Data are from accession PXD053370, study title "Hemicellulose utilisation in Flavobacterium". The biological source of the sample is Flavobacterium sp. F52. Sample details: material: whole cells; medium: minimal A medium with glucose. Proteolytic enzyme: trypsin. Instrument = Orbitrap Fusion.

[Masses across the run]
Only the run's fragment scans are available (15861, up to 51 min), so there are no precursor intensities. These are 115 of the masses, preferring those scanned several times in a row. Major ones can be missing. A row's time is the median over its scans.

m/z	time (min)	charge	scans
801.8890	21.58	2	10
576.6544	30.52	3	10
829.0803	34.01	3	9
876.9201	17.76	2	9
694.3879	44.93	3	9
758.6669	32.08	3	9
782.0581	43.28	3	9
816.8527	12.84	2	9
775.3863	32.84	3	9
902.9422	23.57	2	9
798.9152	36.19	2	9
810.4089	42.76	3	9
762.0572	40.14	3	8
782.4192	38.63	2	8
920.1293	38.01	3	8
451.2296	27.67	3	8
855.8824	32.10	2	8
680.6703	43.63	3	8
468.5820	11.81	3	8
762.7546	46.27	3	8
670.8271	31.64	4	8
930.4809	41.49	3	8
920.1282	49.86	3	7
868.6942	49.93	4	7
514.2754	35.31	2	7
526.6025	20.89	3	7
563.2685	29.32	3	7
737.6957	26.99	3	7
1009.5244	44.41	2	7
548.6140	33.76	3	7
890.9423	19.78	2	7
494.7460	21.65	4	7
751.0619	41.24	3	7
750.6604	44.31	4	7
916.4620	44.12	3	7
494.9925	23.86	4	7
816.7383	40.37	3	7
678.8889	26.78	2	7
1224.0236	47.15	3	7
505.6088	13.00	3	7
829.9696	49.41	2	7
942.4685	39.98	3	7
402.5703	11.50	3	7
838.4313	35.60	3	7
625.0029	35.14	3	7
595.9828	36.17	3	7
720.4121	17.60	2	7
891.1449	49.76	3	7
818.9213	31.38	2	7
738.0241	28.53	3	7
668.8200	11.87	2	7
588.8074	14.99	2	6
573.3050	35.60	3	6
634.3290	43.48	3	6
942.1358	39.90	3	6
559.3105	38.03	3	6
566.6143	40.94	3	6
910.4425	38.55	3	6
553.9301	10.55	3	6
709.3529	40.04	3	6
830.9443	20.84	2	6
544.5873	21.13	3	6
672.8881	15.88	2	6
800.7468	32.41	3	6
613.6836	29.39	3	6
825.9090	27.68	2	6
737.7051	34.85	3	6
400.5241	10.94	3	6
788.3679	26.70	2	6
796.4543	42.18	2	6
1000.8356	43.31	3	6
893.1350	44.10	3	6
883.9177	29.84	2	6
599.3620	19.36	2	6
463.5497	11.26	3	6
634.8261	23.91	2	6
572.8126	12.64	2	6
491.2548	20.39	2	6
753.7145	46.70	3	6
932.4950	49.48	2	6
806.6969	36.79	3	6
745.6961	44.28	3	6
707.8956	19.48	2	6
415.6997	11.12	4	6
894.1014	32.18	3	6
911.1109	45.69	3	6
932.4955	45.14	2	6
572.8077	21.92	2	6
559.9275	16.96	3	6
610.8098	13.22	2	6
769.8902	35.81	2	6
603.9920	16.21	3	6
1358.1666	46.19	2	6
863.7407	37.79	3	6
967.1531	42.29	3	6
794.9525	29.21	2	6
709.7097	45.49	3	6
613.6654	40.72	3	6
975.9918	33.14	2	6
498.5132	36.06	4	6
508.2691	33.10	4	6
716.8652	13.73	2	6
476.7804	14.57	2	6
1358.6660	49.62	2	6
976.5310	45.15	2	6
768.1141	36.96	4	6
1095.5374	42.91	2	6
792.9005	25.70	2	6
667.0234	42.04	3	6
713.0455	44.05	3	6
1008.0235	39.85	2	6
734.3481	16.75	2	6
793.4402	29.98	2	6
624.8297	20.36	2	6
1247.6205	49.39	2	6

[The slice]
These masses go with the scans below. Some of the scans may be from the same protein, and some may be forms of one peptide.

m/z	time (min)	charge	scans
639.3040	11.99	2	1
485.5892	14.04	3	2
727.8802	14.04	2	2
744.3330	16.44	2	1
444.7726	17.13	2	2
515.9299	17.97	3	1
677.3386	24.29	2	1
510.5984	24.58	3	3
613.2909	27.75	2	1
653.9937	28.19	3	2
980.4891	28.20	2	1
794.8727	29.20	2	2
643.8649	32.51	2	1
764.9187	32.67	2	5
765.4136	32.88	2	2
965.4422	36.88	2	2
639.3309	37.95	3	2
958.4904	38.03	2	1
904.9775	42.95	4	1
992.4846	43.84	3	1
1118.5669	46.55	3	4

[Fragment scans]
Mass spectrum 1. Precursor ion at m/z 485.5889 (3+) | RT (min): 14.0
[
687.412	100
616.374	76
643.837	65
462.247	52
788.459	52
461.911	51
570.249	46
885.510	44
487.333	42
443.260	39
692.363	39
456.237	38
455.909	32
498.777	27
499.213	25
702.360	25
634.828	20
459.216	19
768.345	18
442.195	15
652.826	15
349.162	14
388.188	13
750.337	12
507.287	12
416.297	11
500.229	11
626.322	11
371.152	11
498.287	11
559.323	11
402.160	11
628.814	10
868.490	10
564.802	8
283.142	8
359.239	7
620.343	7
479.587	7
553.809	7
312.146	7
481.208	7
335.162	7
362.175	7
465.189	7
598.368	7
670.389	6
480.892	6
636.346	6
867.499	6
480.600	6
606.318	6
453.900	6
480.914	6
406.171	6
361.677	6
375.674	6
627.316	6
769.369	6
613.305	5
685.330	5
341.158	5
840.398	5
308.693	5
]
Proposed peptide: APGTDQPTAEAIRK
ID confidence: high, 99%
Protein: Luciferase family oxidoreductase, group 1 (SAMN02927916_4429, A0ABY0M3F6, Flavobacterium anhuiense)
Assigned peaks: 687.412 -> y6, 616.374 -> y5, 643.837 -> y12 2+, 462.247 -> y13 3+ isotope, 788.459 -> y7, 461.911 -> y13 3+, 570.249 -> b6, 885.510 -> y8, 487.333 -> y4, 443.260 -> y8 2+, 692.363 -> y13 2+, 498.777 -> y9-NH3 2+, 499.213 -> int PGTDQ, 634.828 -> y12-H2O 2+, 768.345 -> b8, 442.195 -> b5, 750.337 -> b8-H2O, 507.287 -> y9 2+, 416.297 -> y3, 371.152 -> int PGTD, 498.287 -> y9-H2O 2+, 402.160 -> int GTDQ, 868.490 -> y8-NH3, 564.802 -> y10 2+, 479.587 -> p-H2O 3+, 598.368 -> y5-H2O, 670.389 -> y6-NH3, 867.499 -> y8-H2O, 606.318 -> y11-H2O 2+, 308.693 -> y5 2+

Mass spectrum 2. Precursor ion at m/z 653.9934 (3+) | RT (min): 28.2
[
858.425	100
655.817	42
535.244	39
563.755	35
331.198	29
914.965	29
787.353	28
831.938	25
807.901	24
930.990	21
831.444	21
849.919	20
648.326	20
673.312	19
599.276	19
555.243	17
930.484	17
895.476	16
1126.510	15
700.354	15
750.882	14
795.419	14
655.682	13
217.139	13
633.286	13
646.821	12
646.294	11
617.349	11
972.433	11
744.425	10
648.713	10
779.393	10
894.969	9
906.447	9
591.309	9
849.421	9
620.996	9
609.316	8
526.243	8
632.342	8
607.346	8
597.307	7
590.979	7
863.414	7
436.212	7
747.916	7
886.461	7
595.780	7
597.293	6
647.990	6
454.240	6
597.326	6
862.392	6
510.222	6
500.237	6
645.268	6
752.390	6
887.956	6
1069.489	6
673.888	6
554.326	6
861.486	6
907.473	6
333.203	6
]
Proposed peptide: MITNTSLEYKGDLYPSK
ID confidence: high, 99%
Protein: Alpha-glucosidase (NU08_2370, A0A444VZ18, Flavobacterium anhuiense)
Assigned peaks: 858.425 -> y15 2+, 331.198 -> y3, 914.965 -> y16 2+, 807.901 -> y14 2+, 849.919 -> y15-NH3 2+, 648.326 -> p-NH3 3+, 700.354 -> y12 2+, 750.882 -> y13 2+, 217.139 -> a2, 779.393 -> y7, 906.447 -> y16-NH3 2+, 849.421 -> y15-H2O 2+, 607.346 -> y5, 647.990 -> p-H2O 3+, 454.240 -> y8 2+, 907.473 -> y8

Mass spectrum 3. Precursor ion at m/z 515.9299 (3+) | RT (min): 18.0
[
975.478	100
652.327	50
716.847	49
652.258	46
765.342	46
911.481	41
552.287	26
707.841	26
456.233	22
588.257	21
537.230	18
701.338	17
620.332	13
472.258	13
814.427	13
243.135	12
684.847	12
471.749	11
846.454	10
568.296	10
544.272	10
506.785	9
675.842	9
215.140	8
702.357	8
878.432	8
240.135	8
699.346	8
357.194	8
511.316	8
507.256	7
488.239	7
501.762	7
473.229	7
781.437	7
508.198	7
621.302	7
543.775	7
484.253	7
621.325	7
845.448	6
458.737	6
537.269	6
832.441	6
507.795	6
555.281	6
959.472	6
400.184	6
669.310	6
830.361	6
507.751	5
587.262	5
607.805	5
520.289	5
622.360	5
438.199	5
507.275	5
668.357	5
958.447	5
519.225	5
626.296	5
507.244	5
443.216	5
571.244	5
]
Proposed peptide: LEAEKPIIDEM(ox)NK
ID confidence: high, 99%
Protein: Tetratricopeptide repeat-containing protein (SAMN02927916_1345, A0ABY0LH87, Flavobacterium anhuiense)
Assigned peaks: 975.478 -> y8, 652.327 -> y11 2+, 716.847 -> y12 2+, 652.258 -> y5, 765.342 -> y6, 911.481 -> y8-CH4SO, 552.287 -> y9 2+, 707.841 -> y12-H2O 2+, 588.257 -> y5-CH4SO, 537.230 -> y4, 701.338 -> y6-CH4SO, 620.332 -> y11-CH4SO 2+, 814.427 -> y7-CH4SO, 243.135 -> b2, 684.847 -> y12-CH4SO 2+, 568.296 -> int PIIDE, 215.140 -> a2, 878.432 -> y7, 488.239 -> y8 2+, 473.229 -> y4-CH4SO, 781.437 -> b7, 543.775 -> y9-NH3 2+, 607.805 -> y10-H2O 2+, 520.289 -> y9-CH4SO 2+, 668.357 -> b6, 958.447 -> y8-NH3, 519.225 -> y4-H2O, 443.216 -> b4

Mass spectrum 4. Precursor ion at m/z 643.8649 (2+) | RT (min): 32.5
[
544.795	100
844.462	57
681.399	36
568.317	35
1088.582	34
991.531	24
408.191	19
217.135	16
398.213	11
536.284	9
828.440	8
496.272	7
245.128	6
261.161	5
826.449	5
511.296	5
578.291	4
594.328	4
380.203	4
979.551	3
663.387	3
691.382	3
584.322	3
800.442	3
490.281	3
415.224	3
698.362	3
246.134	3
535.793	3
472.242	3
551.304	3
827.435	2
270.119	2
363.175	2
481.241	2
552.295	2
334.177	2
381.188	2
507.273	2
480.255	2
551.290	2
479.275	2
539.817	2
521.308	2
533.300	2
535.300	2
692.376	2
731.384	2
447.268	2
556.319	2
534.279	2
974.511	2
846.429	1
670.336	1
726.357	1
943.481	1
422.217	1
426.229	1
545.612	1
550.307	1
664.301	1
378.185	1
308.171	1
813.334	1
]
Proposed peptide: VVPFYIGLHNK
ID confidence: high, 99%
Protein: Alpha-glucosidase (NU08_2370, A0A444VZ18, Flavobacterium anhuiense)
Assigned peaks: 544.795 -> y9 2+, 844.462 -> y7, 681.399 -> y6, 568.317 -> y5, 1088.582 -> y9, 991.531 -> y8, 408.191 -> int PFY, 398.213 -> y3, 536.284 -> y9-NH3 2+, 496.272 -> y8 2+, 245.128 -> int PF, 511.296 -> y4, 578.291 -> int PFYIG, 594.328 -> y10 2+, 380.203 -> y3-H2O, 691.382 -> int PFYIGL, 827.435 -> y7-NH3, 481.241 -> int FYIG, 334.177 -> int YIG, 381.188 -> y3-NH3, 551.290 -> y5-NH3, 974.511 -> y8-NH3, 308.171 -> int GLH

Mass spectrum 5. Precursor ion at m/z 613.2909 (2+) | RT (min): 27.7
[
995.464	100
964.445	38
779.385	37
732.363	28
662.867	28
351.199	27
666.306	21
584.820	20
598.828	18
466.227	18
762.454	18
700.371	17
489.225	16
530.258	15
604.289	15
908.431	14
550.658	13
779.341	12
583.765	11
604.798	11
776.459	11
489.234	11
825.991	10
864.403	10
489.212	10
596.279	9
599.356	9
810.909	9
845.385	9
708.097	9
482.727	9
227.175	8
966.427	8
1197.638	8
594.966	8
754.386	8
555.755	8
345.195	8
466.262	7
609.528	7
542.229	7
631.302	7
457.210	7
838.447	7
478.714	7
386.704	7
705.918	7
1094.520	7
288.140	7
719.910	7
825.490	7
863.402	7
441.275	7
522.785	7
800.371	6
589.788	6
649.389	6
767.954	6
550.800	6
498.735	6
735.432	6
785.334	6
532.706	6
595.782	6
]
Proposed peptide: M(ox)VAELAEDGFK
ID confidence: high, 99%
Protein: Alpha-glucosidase (NU08_2370, A0A444VZ18, Flavobacterium anhuiense)
Assigned peaks: 779.385 -> y7, 351.199 -> y3, 666.306 -> y6, 466.227 -> y4, 604.289 -> p-H2O 2+, 908.431 -> y8, 631.302 -> b6

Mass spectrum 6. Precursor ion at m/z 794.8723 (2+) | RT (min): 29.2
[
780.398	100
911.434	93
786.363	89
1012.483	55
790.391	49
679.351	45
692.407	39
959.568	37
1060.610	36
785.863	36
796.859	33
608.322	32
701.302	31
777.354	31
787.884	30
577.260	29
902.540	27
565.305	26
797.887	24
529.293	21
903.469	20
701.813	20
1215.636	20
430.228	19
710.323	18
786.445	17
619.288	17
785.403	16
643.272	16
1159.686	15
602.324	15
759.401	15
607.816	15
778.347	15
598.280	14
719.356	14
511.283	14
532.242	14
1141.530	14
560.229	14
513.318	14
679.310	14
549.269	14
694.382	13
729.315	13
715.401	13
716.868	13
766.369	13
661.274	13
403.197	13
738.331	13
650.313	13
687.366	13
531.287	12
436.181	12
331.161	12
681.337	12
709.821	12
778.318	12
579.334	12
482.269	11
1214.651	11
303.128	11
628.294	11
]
Proposed peptide: LGYNETMTNNYLR
ID confidence: high, 99%
Protein: Formylglycine-generating sulfatase enzyme (BB050_01059, A0AAC9D035, Flavobacterium anhuiense)
Assigned peaks: 780.398 -> y6, 911.434 -> y7, 786.363 -> p-NH3 2+, 1012.483 -> y8, 679.351 -> y5, 785.863 -> p-H2O 2+, 701.302 -> y11-NH3 2+, 577.260 -> b5, 565.305 -> y4, 710.323 -> y11 2+ isotope, 619.288 -> y10-H2O 2+, 1141.530 -> y9, 560.229 -> b5-NH3, 549.269 -> a5, 738.331 -> y12 2+, 709.821 -> y11 2+, 628.294 -> y10 2+
Probable co-eluting peptide: TTGAVVTGPIPLPTHK [z=2] - 331.161 -> b4, 430.228 -> b5, 482.269 -> y4, 529.293 -> b6, 687.366 -> b8, 692.407 -> y6, 902.540 -> y8, 959.568 -> y9, 1060.610 -> y10, 1159.686 -> y11

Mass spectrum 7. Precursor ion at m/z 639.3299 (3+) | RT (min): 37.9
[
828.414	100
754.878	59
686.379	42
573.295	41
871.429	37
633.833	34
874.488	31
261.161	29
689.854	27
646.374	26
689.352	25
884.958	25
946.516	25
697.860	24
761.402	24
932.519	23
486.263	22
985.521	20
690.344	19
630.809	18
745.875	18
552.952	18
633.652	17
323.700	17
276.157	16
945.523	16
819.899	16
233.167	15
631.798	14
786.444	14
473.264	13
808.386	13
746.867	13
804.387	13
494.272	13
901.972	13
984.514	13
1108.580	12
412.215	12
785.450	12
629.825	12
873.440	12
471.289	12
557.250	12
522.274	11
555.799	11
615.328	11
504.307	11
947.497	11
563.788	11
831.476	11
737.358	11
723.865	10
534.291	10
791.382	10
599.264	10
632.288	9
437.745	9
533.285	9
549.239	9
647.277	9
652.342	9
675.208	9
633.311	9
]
Proposed peptide: FLFNQGSYALELKEEK
ID confidence: high, 99%
Assigned peaks: 828.414 -> y14 2+, 754.878 -> y13 2+, 633.833 -> y11 2+, 261.161 -> b2, 646.374 -> y5, 689.352 -> b6-H2O, 884.958 -> y15 2+, 697.860 -> y12 2+, 745.875 -> y13-H2O 2+, 633.652 -> p-NH3 3+, 276.157 -> y2, 819.899 -> y14-NH3 2+, 233.167 -> a2, 494.272 -> a4, 522.274 -> b4, 533.285 -> y4, 633.311 -> b5-NH3

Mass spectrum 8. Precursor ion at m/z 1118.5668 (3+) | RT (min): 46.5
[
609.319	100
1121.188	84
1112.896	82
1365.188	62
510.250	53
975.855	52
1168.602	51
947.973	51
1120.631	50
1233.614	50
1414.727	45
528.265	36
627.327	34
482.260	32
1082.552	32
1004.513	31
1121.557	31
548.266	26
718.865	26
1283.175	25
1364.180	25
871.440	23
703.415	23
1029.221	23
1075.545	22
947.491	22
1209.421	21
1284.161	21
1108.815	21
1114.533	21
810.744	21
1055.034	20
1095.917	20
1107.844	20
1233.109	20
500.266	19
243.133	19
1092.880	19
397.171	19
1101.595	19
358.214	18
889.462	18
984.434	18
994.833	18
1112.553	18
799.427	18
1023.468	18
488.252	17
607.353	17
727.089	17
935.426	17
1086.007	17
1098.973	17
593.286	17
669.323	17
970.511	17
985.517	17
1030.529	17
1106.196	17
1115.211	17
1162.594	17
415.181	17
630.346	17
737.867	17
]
Proposed peptide: ELGDIVYVEVETLDQTLDKDEVFGTVEAVK
ID confidence: fairly high, 90%
Assigned peaks: 609.319 -> b6-H2O, 1112.896 -> p-NH3 3+, 510.250 -> b5-H2O, 1168.602 -> y21 2+, 1233.614 -> y22 2+ isotope, 528.265 -> b5, 627.327 -> b6, 718.865 -> y13 2+, 1364.180 -> y24 2+, 1075.545 -> y29 3+, 1233.109 -> y22 2+, 243.133 -> b2, 397.171 -> b4-H2O, 889.462 -> b8, 1112.553 -> p-H2O 3+, 415.181 -> b4

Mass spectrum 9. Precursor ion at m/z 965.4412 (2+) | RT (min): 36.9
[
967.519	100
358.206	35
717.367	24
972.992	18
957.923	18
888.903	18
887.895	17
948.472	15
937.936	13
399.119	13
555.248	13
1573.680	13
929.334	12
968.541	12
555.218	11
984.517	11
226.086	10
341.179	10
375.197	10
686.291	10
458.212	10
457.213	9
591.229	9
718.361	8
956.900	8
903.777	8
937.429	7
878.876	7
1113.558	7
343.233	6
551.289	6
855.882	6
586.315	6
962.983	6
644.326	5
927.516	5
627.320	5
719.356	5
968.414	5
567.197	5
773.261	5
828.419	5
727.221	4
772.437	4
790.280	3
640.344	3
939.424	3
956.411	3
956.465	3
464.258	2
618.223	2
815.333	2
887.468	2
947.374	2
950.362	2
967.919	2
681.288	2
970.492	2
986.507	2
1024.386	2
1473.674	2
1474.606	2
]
Proposed peptide: GVWNDMNEPAVMEVPNK
ID confidence: fairly high, 90%
Protein: Alpha-glucosidase (NU08_2370, A0A444VZ18, Flavobacterium anhuiense)
Assigned peaks: 358.206 -> y3, 717.367 -> y6, 929.334 -> b8-NH3, 555.218 -> b5-NH3, 984.517 -> y9, 341.179 -> y3-NH3, 457.213 -> b4, 878.876 -> y15-NH3 2+, 1113.558 -> y10, 586.315 -> y5, 627.320 -> int PAVMEV, 887.468 -> y8, 1473.674 -> y13

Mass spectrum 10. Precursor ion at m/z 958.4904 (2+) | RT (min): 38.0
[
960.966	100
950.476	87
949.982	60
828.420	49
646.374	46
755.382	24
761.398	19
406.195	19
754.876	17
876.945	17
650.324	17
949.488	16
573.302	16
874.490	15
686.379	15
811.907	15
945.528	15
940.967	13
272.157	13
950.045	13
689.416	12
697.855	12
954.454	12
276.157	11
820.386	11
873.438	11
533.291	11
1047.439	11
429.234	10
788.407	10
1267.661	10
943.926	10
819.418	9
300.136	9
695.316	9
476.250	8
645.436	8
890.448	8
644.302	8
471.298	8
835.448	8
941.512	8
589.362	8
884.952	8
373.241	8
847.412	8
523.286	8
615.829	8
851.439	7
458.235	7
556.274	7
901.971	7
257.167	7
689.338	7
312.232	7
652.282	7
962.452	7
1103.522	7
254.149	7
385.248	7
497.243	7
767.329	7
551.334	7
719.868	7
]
The same neutral mass as scan 7, at another charge and at about the same time. Shared peaks include that scan's y2, y4, y5, y12 2+, y13 2+, y14 2+ and y15 2+.
Proposed peptide: FLFNQGSYALELKEEK
ID confidence: high, 99%
Assigned peaks: 950.476 -> p-NH3 2+ isotope, 949.982 -> p-NH3 2+, 828.420 -> y14 2+, 646.374 -> y5, 755.382 -> y13 2+ isotope, 754.876 -> y13 2+, 650.324 -> b5, 949.488 -> p-H2O 2+, 811.907 -> b14-H2O 2+, 697.855 -> y12 2+, 276.157 -> y2, 533.291 -> y4, 819.418 -> y14-H2O 2+, 941.512 -> y8-H2O, 884.952 -> y15 2+, 689.338 -> b6-H2O

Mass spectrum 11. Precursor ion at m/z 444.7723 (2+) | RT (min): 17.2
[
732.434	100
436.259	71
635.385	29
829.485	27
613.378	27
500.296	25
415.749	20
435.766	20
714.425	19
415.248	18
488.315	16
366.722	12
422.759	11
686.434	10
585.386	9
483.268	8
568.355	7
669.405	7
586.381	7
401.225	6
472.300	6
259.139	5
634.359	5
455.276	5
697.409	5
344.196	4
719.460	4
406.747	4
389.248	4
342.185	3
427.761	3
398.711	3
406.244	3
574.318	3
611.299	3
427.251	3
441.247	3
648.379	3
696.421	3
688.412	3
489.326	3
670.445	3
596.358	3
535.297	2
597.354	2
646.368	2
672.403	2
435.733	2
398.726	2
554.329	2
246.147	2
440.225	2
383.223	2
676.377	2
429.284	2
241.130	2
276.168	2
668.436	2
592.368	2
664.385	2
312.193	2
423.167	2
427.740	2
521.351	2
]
Proposed peptide: RPFVITR
ID confidence: high, 99%
Protein: Alpha-glucosidase (NU08_2370, A0A444VZ18, Flavobacterium anhuiense)
Assigned peaks: 732.434 -> y6, 436.259 -> p-NH3 2+, 635.385 -> y5, 613.378 -> b5, 500.296 -> b4, 435.766 -> p-H2O 2+, 714.425 -> b6, 488.315 -> y4, 366.722 -> y6 2+, 686.434 -> a6, 585.386 -> a5, 483.268 -> b4-NH3, 401.225 -> b3, 472.300 -> a4, 259.139 -> y2-NH3, 344.196 -> int PFV, 389.248 -> y3, 696.421 -> b6-H2O, 596.358 -> b5-NH3, 276.168 -> y2

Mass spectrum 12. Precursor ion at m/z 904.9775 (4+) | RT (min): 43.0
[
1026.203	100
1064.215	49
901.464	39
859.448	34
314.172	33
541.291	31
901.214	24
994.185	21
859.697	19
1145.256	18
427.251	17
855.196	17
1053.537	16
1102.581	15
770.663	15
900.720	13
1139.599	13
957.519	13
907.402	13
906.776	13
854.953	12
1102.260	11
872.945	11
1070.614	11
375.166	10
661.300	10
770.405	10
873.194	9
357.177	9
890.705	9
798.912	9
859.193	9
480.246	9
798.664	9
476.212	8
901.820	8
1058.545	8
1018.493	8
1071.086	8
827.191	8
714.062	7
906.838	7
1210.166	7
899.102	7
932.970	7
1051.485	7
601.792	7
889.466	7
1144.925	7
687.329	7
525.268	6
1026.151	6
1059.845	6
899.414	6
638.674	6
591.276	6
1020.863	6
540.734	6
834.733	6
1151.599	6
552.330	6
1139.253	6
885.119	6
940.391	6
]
Proposed peptide: AIEINPNYTNAYLNLAALKLEAEKPIIDEMNK
ID confidence: low, 60%
Protein: a variant or close relative of Tetratricopeptide repeat-containing protein (SAMN02927916_1345, A0ABY0LH87, Flavobacterium anhuiense), if the peptide is right
Assigned peaks: 1026.203 -> y27 3+, 1064.215 -> y28 3+, 314.172 -> b3, 541.291 -> b5, 1145.256 -> y30 3+ isotope, 427.251 -> b4, 900.720 -> p-NH3 4+, 375.166 -> y3-NH3, 357.177 -> int EIN, 480.246 -> y8 2+, 476.212 -> int PNYT, 714.062 -> y19 3+, 1144.925 -> y30 3+

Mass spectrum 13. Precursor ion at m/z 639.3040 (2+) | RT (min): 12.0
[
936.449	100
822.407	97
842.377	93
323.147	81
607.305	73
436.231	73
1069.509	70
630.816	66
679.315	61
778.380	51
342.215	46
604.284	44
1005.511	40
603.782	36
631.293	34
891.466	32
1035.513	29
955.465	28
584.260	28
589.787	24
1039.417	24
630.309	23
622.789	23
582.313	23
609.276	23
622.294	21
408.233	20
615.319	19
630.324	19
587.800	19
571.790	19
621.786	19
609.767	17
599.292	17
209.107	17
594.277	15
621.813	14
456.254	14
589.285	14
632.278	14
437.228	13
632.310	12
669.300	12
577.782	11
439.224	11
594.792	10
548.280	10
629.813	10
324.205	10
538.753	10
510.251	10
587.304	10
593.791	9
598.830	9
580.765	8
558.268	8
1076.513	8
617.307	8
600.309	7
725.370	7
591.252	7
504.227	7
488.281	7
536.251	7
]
Proposed peptide: AHNIYGTQM(ox)AR
ID confidence: high, 99%
Protein: Alpha-glucosidase (NU08_2370, A0A444VZ18, Flavobacterium anhuiense)
Assigned peaks: 842.377 -> y7, 323.147 -> b3, 607.305 -> p-CH4SO 2+, 436.231 -> b4, 1069.509 -> y9, 679.315 -> y6, 778.380 -> y7-CH4SO, 604.284 -> y5-H2O, 1005.511 -> y9-CH4SO, 603.782 -> y10 2+, 891.466 -> y8-CH4SO, 955.465 -> y8, 630.309 -> p-H2O 2+, 622.294 -> y5, 408.233 -> a4, 615.319 -> y6-CH4SO, 571.790 -> y10-CH4SO 2+, 599.292 -> b5, 209.107 -> b2, 594.792 -> y10-H2O 2+, 504.227 -> y4-NH3

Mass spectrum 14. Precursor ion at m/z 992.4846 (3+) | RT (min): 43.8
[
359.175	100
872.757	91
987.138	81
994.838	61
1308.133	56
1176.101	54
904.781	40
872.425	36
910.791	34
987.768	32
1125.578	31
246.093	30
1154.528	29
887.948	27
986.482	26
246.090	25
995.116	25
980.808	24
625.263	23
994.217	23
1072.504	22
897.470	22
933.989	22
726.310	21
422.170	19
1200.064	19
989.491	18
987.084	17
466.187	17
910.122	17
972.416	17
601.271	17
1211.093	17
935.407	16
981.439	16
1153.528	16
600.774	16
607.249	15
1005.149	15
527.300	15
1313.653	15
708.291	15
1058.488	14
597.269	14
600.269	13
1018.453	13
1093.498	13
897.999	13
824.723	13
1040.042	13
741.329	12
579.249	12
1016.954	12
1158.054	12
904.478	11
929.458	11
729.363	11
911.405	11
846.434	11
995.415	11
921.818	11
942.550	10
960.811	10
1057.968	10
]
Proposed peptide: YTSSWTGDNVATWEHLWIANIQVQR
ID confidence: low, 60%
Protein: Alpha-glucosidase (NU08_2370, A0A444VZ18, Flavobacterium anhuiense), if the peptide is right
Assigned peaks: 1176.101 -> y20 2+, 1125.578 -> y19 2+, 986.482 -> p-H2O 3+, 625.263 -> b5, 897.470 -> y14 2+, 726.310 -> b6, 607.249 -> b5-H2O, 597.269 -> a5

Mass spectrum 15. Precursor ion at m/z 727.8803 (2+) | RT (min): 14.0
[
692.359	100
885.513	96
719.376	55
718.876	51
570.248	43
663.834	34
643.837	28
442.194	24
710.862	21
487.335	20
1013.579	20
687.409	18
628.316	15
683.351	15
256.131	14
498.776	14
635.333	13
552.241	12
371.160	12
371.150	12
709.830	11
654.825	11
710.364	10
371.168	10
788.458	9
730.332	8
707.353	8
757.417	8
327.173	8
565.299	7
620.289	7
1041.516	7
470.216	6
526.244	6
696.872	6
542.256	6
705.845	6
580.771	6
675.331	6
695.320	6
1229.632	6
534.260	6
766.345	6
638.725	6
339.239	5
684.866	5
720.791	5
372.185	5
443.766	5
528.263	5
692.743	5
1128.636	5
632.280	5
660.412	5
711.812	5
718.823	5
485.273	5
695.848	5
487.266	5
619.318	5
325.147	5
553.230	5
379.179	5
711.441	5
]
Same neutral mass as scan 1, in a different charge state and at about the same time. The peaks in common include scan 1's b5, b6, y4, y6, y7, y8, y12 2+ and y13 2+.
Proposed peptide: APGTDQPTAEAIRK
ID confidence: high, 99%
Protein: Luciferase family oxidoreductase, group 1 (SAMN02927916_4429, A0ABY0M3F6, Flavobacterium anhuiense)
Assigned peaks: 692.359 -> y13 2+, 885.513 -> y8, 719.376 -> p-NH3 2+, 718.876 -> p-H2O 2+, 570.248 -> b6, 643.837 -> y12 2+, 442.194 -> b5, 487.335 -> y4, 1013.579 -> y9, 687.409 -> y6, 683.351 -> y13-H2O 2+, 498.776 -> y9-NH3 2+, 635.333 -> y12-NH3 2+, 552.241 -> b6-H2O, 654.825 -> b13 2+, 788.458 -> y7, 327.173 -> b4, 542.256 -> a6, 1229.632 -> y11, 553.230 -> b6-NH3

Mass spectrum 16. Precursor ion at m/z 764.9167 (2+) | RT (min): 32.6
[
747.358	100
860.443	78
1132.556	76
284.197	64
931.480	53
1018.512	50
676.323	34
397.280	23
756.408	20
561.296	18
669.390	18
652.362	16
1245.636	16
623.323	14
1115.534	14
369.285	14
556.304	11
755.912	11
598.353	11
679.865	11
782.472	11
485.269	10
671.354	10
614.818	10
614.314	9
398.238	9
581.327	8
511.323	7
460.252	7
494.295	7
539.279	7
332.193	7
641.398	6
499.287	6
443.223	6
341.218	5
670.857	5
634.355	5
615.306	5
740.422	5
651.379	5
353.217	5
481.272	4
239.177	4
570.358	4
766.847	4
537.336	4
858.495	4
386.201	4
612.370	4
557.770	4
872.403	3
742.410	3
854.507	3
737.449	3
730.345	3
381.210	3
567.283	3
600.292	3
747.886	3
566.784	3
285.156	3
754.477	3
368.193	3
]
Proposed peptide: GLLINSAIADTQANK
ID confidence: high, 99%
Protein: Tetratricopeptide repeat-containing protein (SAMN02927916_1345, A0ABY0LH87, Flavobacterium anhuiense)
Assigned peaks: 747.358 -> y7, 860.443 -> y8, 1132.556 -> y11, 284.197 -> b3, 931.480 -> y9, 1018.512 -> y10, 676.323 -> y6, 397.280 -> b4, 756.408 -> p-NH3 2+, 561.296 -> y5, 669.390 -> b7, 652.362 -> b7-NH3, 1245.636 -> y12, 623.323 -> y12 2+, 1115.534 -> y11-NH3, 369.285 -> a4, 755.912 -> p-H2O 2+, 598.353 -> b6, 679.865 -> y13 2+, 782.472 -> b8, 671.354 -> y13-NH3 2+, 614.818 -> y12-H2O 2+ isotope, 614.314 -> y12-H2O 2+, 581.327 -> b6-NH3, 511.323 -> b5, 460.252 -> y4, 494.295 -> b5-NH3, 332.193 -> y3, 641.398 -> a7, 443.223 -> y4-NH3, 341.218 -> int LIN, 670.857 -> y13-H2O 2+, 651.379 -> b7-H2O, 570.358 -> a6, 386.201 -> int INSA, 557.770 -> y11-H2O 2+, 567.283 -> y11 2+ isotope, 566.784 -> y11 2+, 754.477 -> a8

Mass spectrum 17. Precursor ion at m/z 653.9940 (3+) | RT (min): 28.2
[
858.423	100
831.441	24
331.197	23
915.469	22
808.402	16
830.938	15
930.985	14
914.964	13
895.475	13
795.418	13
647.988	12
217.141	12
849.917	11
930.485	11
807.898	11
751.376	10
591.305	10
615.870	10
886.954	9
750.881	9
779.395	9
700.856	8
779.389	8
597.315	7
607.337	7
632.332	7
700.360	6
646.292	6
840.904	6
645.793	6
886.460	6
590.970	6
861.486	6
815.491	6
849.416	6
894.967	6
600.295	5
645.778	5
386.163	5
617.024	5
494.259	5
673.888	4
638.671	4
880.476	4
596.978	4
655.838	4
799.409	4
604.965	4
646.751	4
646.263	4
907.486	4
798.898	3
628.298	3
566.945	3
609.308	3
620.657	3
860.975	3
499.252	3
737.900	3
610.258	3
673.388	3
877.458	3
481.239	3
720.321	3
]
The same precursor as scan 2 and at about the same time. Recurring here: scan 2's y5, y7, y8, y12 2+, y13 2+, y14 2+, y15 2+ and y16 2+.
Proposed peptide: MITNTSLEYKGDLYPSK
ID confidence: high, 99%
Protein: Alpha-glucosidase (NU08_2370, A0A444VZ18, Flavobacterium anhuiense)
Assigned peaks: 858.423 -> y15 2+, 331.197 -> y3, 915.469 -> y16 2+ isotope, 808.402 -> y14 2+ isotope, 914.964 -> y16 2+, 647.988 -> p-H2O 3+, 849.917 -> y15-NH3 2+, 807.898 -> y14 2+, 751.376 -> y13 2+ isotope, 591.305 -> b10 2+, 750.881 -> y13 2+, 779.395 -> y7, 700.856 -> y12 2+ isotope, 607.337 -> y5, 700.360 -> y12 2+, 849.416 -> y15-H2O 2+, 600.295 -> y10 2+, 494.259 -> y4, 907.486 -> y8, 798.898 -> y14-H2O 2+

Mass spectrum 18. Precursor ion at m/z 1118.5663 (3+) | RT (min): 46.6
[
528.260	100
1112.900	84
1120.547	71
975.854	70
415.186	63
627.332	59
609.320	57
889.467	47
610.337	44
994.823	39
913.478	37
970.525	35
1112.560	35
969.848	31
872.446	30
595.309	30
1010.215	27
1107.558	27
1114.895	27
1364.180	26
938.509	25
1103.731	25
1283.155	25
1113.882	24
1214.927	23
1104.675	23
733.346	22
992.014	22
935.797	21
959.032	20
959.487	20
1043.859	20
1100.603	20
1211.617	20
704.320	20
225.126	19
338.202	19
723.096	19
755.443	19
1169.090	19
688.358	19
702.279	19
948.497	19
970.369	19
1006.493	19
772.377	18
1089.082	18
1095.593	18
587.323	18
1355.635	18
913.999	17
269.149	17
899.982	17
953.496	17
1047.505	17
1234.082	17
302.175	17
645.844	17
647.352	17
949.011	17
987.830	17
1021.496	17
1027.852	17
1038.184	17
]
The same precursor as scan 8 and at about the same time. The peaks in common include scan 8's b4, b5, b6, b8 and y24 2+.
Proposed peptide: ELGDIVYVEVETLDQTLDKDEVFGTVEAVK
ID confidence: low, 60%
Assigned peaks: 528.260 -> b5, 1112.900 -> p-NH3 3+, 415.186 -> b4, 627.332 -> b6, 609.320 -> b6-H2O, 889.467 -> b8, 1112.560 -> p-H2O 3+, 1364.180 -> y24 2+, 225.126 -> b2-H2O, 772.377 -> b7-H2O

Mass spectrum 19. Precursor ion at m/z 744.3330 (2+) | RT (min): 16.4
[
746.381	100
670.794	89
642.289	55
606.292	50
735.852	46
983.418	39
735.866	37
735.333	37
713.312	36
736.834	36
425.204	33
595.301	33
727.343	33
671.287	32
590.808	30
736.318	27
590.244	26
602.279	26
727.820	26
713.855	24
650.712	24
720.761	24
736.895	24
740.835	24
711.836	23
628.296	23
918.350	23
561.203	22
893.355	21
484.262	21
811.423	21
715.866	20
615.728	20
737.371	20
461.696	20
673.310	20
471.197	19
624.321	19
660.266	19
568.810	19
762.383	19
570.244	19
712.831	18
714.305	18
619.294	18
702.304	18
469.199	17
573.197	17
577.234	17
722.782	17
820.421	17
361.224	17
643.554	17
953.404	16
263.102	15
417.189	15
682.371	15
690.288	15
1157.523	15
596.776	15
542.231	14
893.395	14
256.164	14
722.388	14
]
Proposed peptide: FGGKDTDGDGIYDK
ID confidence: high, 99%
Protein: Outer membrane porin F (oprF_1, A0AAC9CZF7, Flavobacterium anhuiense)
Assigned peaks: 670.794 -> y13 2+, 642.289 -> y12 2+, 606.292 -> b6, 983.418 -> y9, 735.333 -> p-H2O 2+, 425.204 -> y3, 595.301 -> y5, 671.287 -> b13 2+, 893.355 -> b9

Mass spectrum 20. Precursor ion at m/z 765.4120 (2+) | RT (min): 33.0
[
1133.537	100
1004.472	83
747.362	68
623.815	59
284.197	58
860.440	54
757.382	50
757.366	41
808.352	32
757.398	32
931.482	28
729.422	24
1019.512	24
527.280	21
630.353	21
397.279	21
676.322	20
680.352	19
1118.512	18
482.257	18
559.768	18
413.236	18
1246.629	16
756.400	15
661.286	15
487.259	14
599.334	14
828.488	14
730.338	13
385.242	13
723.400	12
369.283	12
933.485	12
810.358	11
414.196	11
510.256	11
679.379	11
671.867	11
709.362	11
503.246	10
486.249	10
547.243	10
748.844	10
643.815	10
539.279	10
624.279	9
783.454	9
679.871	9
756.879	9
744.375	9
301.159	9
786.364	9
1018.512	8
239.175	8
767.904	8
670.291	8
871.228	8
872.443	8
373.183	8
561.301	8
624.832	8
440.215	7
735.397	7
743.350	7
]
Compared with scan 16, this peptide measures about 0.99 Da heavier. Shared peaks include scan 16's b3, b4, y5, y6, y7, y8, y9 and y10. Shifted by that mass, divided by the ion's charge: that scan's b6 to 599.334, b8 to 783.454, y11 to 1133.537, y12 to 1246.629, y12 2+ to 623.815.
Proposed peptide: GLLIN(deam)SAIADTQANK
ID confidence: high, 98%
Protein: Tetratricopeptide repeat-containing protein (SAMN02927916_1345, A0ABY0LH87, Flavobacterium anhuiense)
Assigned peaks: 1133.537 -> y11, 747.362 -> y7, 623.815 -> y12 2+, 284.197 -> b3, 860.440 -> y8, 931.482 -> y9, 397.279 -> b4, 676.322 -> y6, 680.352 -> y13 2+, 1246.629 -> y12, 756.400 -> p-H2O 2+, 599.334 -> b6, 730.338 -> y7-NH3, 369.283 -> a4, 783.454 -> b8, 1018.512 -> y10, 561.301 -> y5

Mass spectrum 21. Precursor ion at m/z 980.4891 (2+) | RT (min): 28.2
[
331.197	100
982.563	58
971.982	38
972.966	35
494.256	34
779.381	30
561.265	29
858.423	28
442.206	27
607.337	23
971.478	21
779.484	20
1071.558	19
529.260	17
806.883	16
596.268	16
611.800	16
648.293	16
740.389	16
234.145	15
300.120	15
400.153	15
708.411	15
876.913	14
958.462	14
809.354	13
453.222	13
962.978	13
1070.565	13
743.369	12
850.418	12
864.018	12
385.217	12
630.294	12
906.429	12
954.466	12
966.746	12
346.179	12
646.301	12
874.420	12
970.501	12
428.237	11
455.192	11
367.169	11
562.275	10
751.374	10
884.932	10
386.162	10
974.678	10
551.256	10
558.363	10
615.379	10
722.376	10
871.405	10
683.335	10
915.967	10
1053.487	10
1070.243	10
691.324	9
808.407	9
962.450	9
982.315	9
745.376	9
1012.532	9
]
The same neutral mass as scan 17, at another charge and at about the same time. Shared peaks include that scan's y3, y4, y5, y7 and y15 2+.
Proposed peptide: MITNTSLEYKGDLYPSK
ID confidence: high, 99%
Protein: Alpha-glucosidase (NU08_2370, A0A444VZ18, Flavobacterium anhuiense)
Assigned peaks: 331.197 -> y3, 971.982 -> p-NH3 2+, 494.256 -> y4, 779.381 -> y7, 561.265 -> b5, 858.423 -> y15 2+, 442.206 -> b4-H2O, 607.337 -> y5, 971.478 -> p-H2O 2+, 806.883 -> b14-NH3 2+, 648.293 -> b6, 234.145 -> y2, 1070.565 -> y9, 743.369 -> b7-H2O, 630.294 -> b6-H2O, 346.179 -> b3, 722.376 -> y6, 1053.487 -> b9

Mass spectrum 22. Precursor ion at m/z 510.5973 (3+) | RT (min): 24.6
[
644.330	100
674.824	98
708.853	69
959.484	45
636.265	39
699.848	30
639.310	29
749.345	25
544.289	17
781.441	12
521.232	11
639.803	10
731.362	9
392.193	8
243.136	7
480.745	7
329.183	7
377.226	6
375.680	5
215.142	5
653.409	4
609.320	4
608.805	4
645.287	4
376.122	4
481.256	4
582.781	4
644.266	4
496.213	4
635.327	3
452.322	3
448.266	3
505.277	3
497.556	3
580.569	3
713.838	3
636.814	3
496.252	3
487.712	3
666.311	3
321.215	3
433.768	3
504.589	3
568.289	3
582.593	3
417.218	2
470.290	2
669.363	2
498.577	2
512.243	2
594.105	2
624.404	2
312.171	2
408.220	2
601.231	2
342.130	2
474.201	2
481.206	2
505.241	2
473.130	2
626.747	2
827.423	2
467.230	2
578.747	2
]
Compared with scan 3, this peptide measures about 16.00 Da lighter. The peaks in common include that scan's b2 and b7. Moved by the same mass, divided by the ion's charge: scan 3's y4 to 521.232, y5 to 636.265, y6 to 749.345, y8 to 959.484, y9 2+ to 544.289.
Proposed peptide: LEAEKPIIDEMNK
ID confidence: high, 99%
Protein: Tetratricopeptide repeat-containing protein (SAMN02927916_1345, A0ABY0LH87, Flavobacterium anhuiense)
Assigned peaks: 644.330 -> y11 2+, 708.853 -> y12 2+, 959.484 -> y8, 636.265 -> y5, 699.848 -> y12-H2O 2+, 749.345 -> y6, 544.289 -> y9 2+, 781.441 -> b7, 521.232 -> y4, 392.193 -> y3, 243.136 -> b2, 215.142 -> a2, 608.805 -> y10 2+, 635.327 -> b11 2+, 452.322 -> int KPII, 505.277 -> b9 2+, 504.589 -> p-H2O 3+

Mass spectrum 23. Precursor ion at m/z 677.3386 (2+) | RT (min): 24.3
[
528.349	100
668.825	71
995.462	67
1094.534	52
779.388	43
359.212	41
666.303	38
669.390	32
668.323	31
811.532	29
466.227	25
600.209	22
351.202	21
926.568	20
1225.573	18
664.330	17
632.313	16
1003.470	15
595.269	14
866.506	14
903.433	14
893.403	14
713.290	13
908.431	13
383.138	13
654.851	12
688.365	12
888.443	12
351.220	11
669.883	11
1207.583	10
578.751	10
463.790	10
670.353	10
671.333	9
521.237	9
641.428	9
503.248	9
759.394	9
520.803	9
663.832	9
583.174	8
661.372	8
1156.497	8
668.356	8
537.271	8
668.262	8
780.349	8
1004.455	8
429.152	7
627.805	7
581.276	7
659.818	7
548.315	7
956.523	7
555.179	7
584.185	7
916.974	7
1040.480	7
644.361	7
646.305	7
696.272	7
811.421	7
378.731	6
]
Relative to scan 5, the neutral mass is about 128.10 Da heavier. The peaks in common include scan 5's y3, y4, y6, y7 and y8.
Proposed peptide: KM(ox)VAELAEDGFK
ID confidence: high, 99%
Protein: Alpha-glucosidase (NU08_2370, A0A444VZ18, Flavobacterium anhuiense)
Assigned peaks: 668.825 -> p-NH3 2+, 779.388 -> y7, 666.303 -> y6, 466.227 -> y4, 351.202 -> y3, 1225.573 -> y11, 1003.470 -> b9, 595.269 -> y5, 908.431 -> y8, 688.365 -> b6, 888.443 -> b8, 670.353 -> b6-H2O, 671.333 -> b6-NH3

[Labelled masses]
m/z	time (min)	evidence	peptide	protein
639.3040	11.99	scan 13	AHNIYGTQM(ox)AR	Alpha-glucosidase (A0A444VZ18)
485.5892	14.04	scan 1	APGTDQPTAEAIRK	Luciferase family oxidoreductase, group 1 (A0ABY0M3F6)
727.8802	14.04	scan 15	APGTDQPTAEAIRK	Luciferase family oxidoreductase, group 1 (A0ABY0M3F6)
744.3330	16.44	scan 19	FGGKDTDGDGIYDK	Outer membrane porin F (A0AAC9CZF7)
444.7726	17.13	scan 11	RPFVITR	Alpha-glucosidase (A0A444VZ18)
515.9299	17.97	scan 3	LEAEKPIIDEM(ox)NK	Tetratricopeptide repeat-containing protein (A0ABY0LH87)
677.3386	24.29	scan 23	KM(ox)VAELAEDGFK	Alpha-glucosidase (A0A444VZ18)
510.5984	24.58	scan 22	LEAEKPIIDEMNK	Tetratricopeptide repeat-containing protein (A0ABY0LH87)
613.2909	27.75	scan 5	M(ox)VAELAEDGFK	Alpha-glucosidase (A0A444VZ18)
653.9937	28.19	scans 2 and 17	MITNTSLEYKGDLYPSK	Alpha-glucosidase (A0A444VZ18)
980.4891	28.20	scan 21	MITNTSLEYKGDLYPSK	Alpha-glucosidase (A0A444VZ18)
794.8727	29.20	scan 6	LGYNETMTNNYLR	Formylglycine-generating sulfatase enzyme (A0AAC9D035)
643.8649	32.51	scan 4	VVPFYIGLHNK	Alpha-glucosidase (A0A444VZ18)
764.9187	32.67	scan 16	GLLINSAIADTQANK	Tetratricopeptide repeat-containing protein (A0ABY0LH87)
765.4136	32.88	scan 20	GLLIN(deam)SAIADTQANK	Tetratricopeptide repeat-containing protein (A0ABY0LH87)
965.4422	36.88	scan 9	GVWNDMNEPAVMEVPNK	Alpha-glucosidase (A0A444VZ18)
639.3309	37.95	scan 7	FLFNQGSYALELKEEK	-
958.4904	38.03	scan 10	FLFNQGSYALELKEEK	-
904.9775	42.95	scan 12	AIEINPNYTNAYLNLAALKLEAEKPIIDEMNK (uncertain)	a variant or close relative of Tetratricopeptide repeat-containing protein (A0ABY0LH87), if the peptide is right
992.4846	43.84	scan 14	YTSSWTGDNVATWEHLWIANIQVQR (uncertain)	Alpha-glucosidase (A0A444VZ18), if the peptide is right
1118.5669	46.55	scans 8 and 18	ELGDIVYVEVETLDQTLDKDEVFGTVEAVK	-

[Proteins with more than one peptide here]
- Scans 2, 4, 5, 9, 11, 13, 17, 21 and 23: 7 peptides of Alpha-glucosidase (NU08_2370, A0A444VZ18, Flavobacterium anhuiense). These scans cover residues 1-17, 183-193, 316-327, 401-417, 437-447 and 461-467 of its 799 residues. Scan 14 may belong here too.
- Scans 3, 16, 20 and 22: 2 peptides of Tetratricopeptide repeat-containing protein (SAMN02927916_1345, A0ABY0LH87, Flavobacterium anhuiense). These scans cover residues 119-133 and 344-356 of its 422 residues. Scan 12 may belong here too.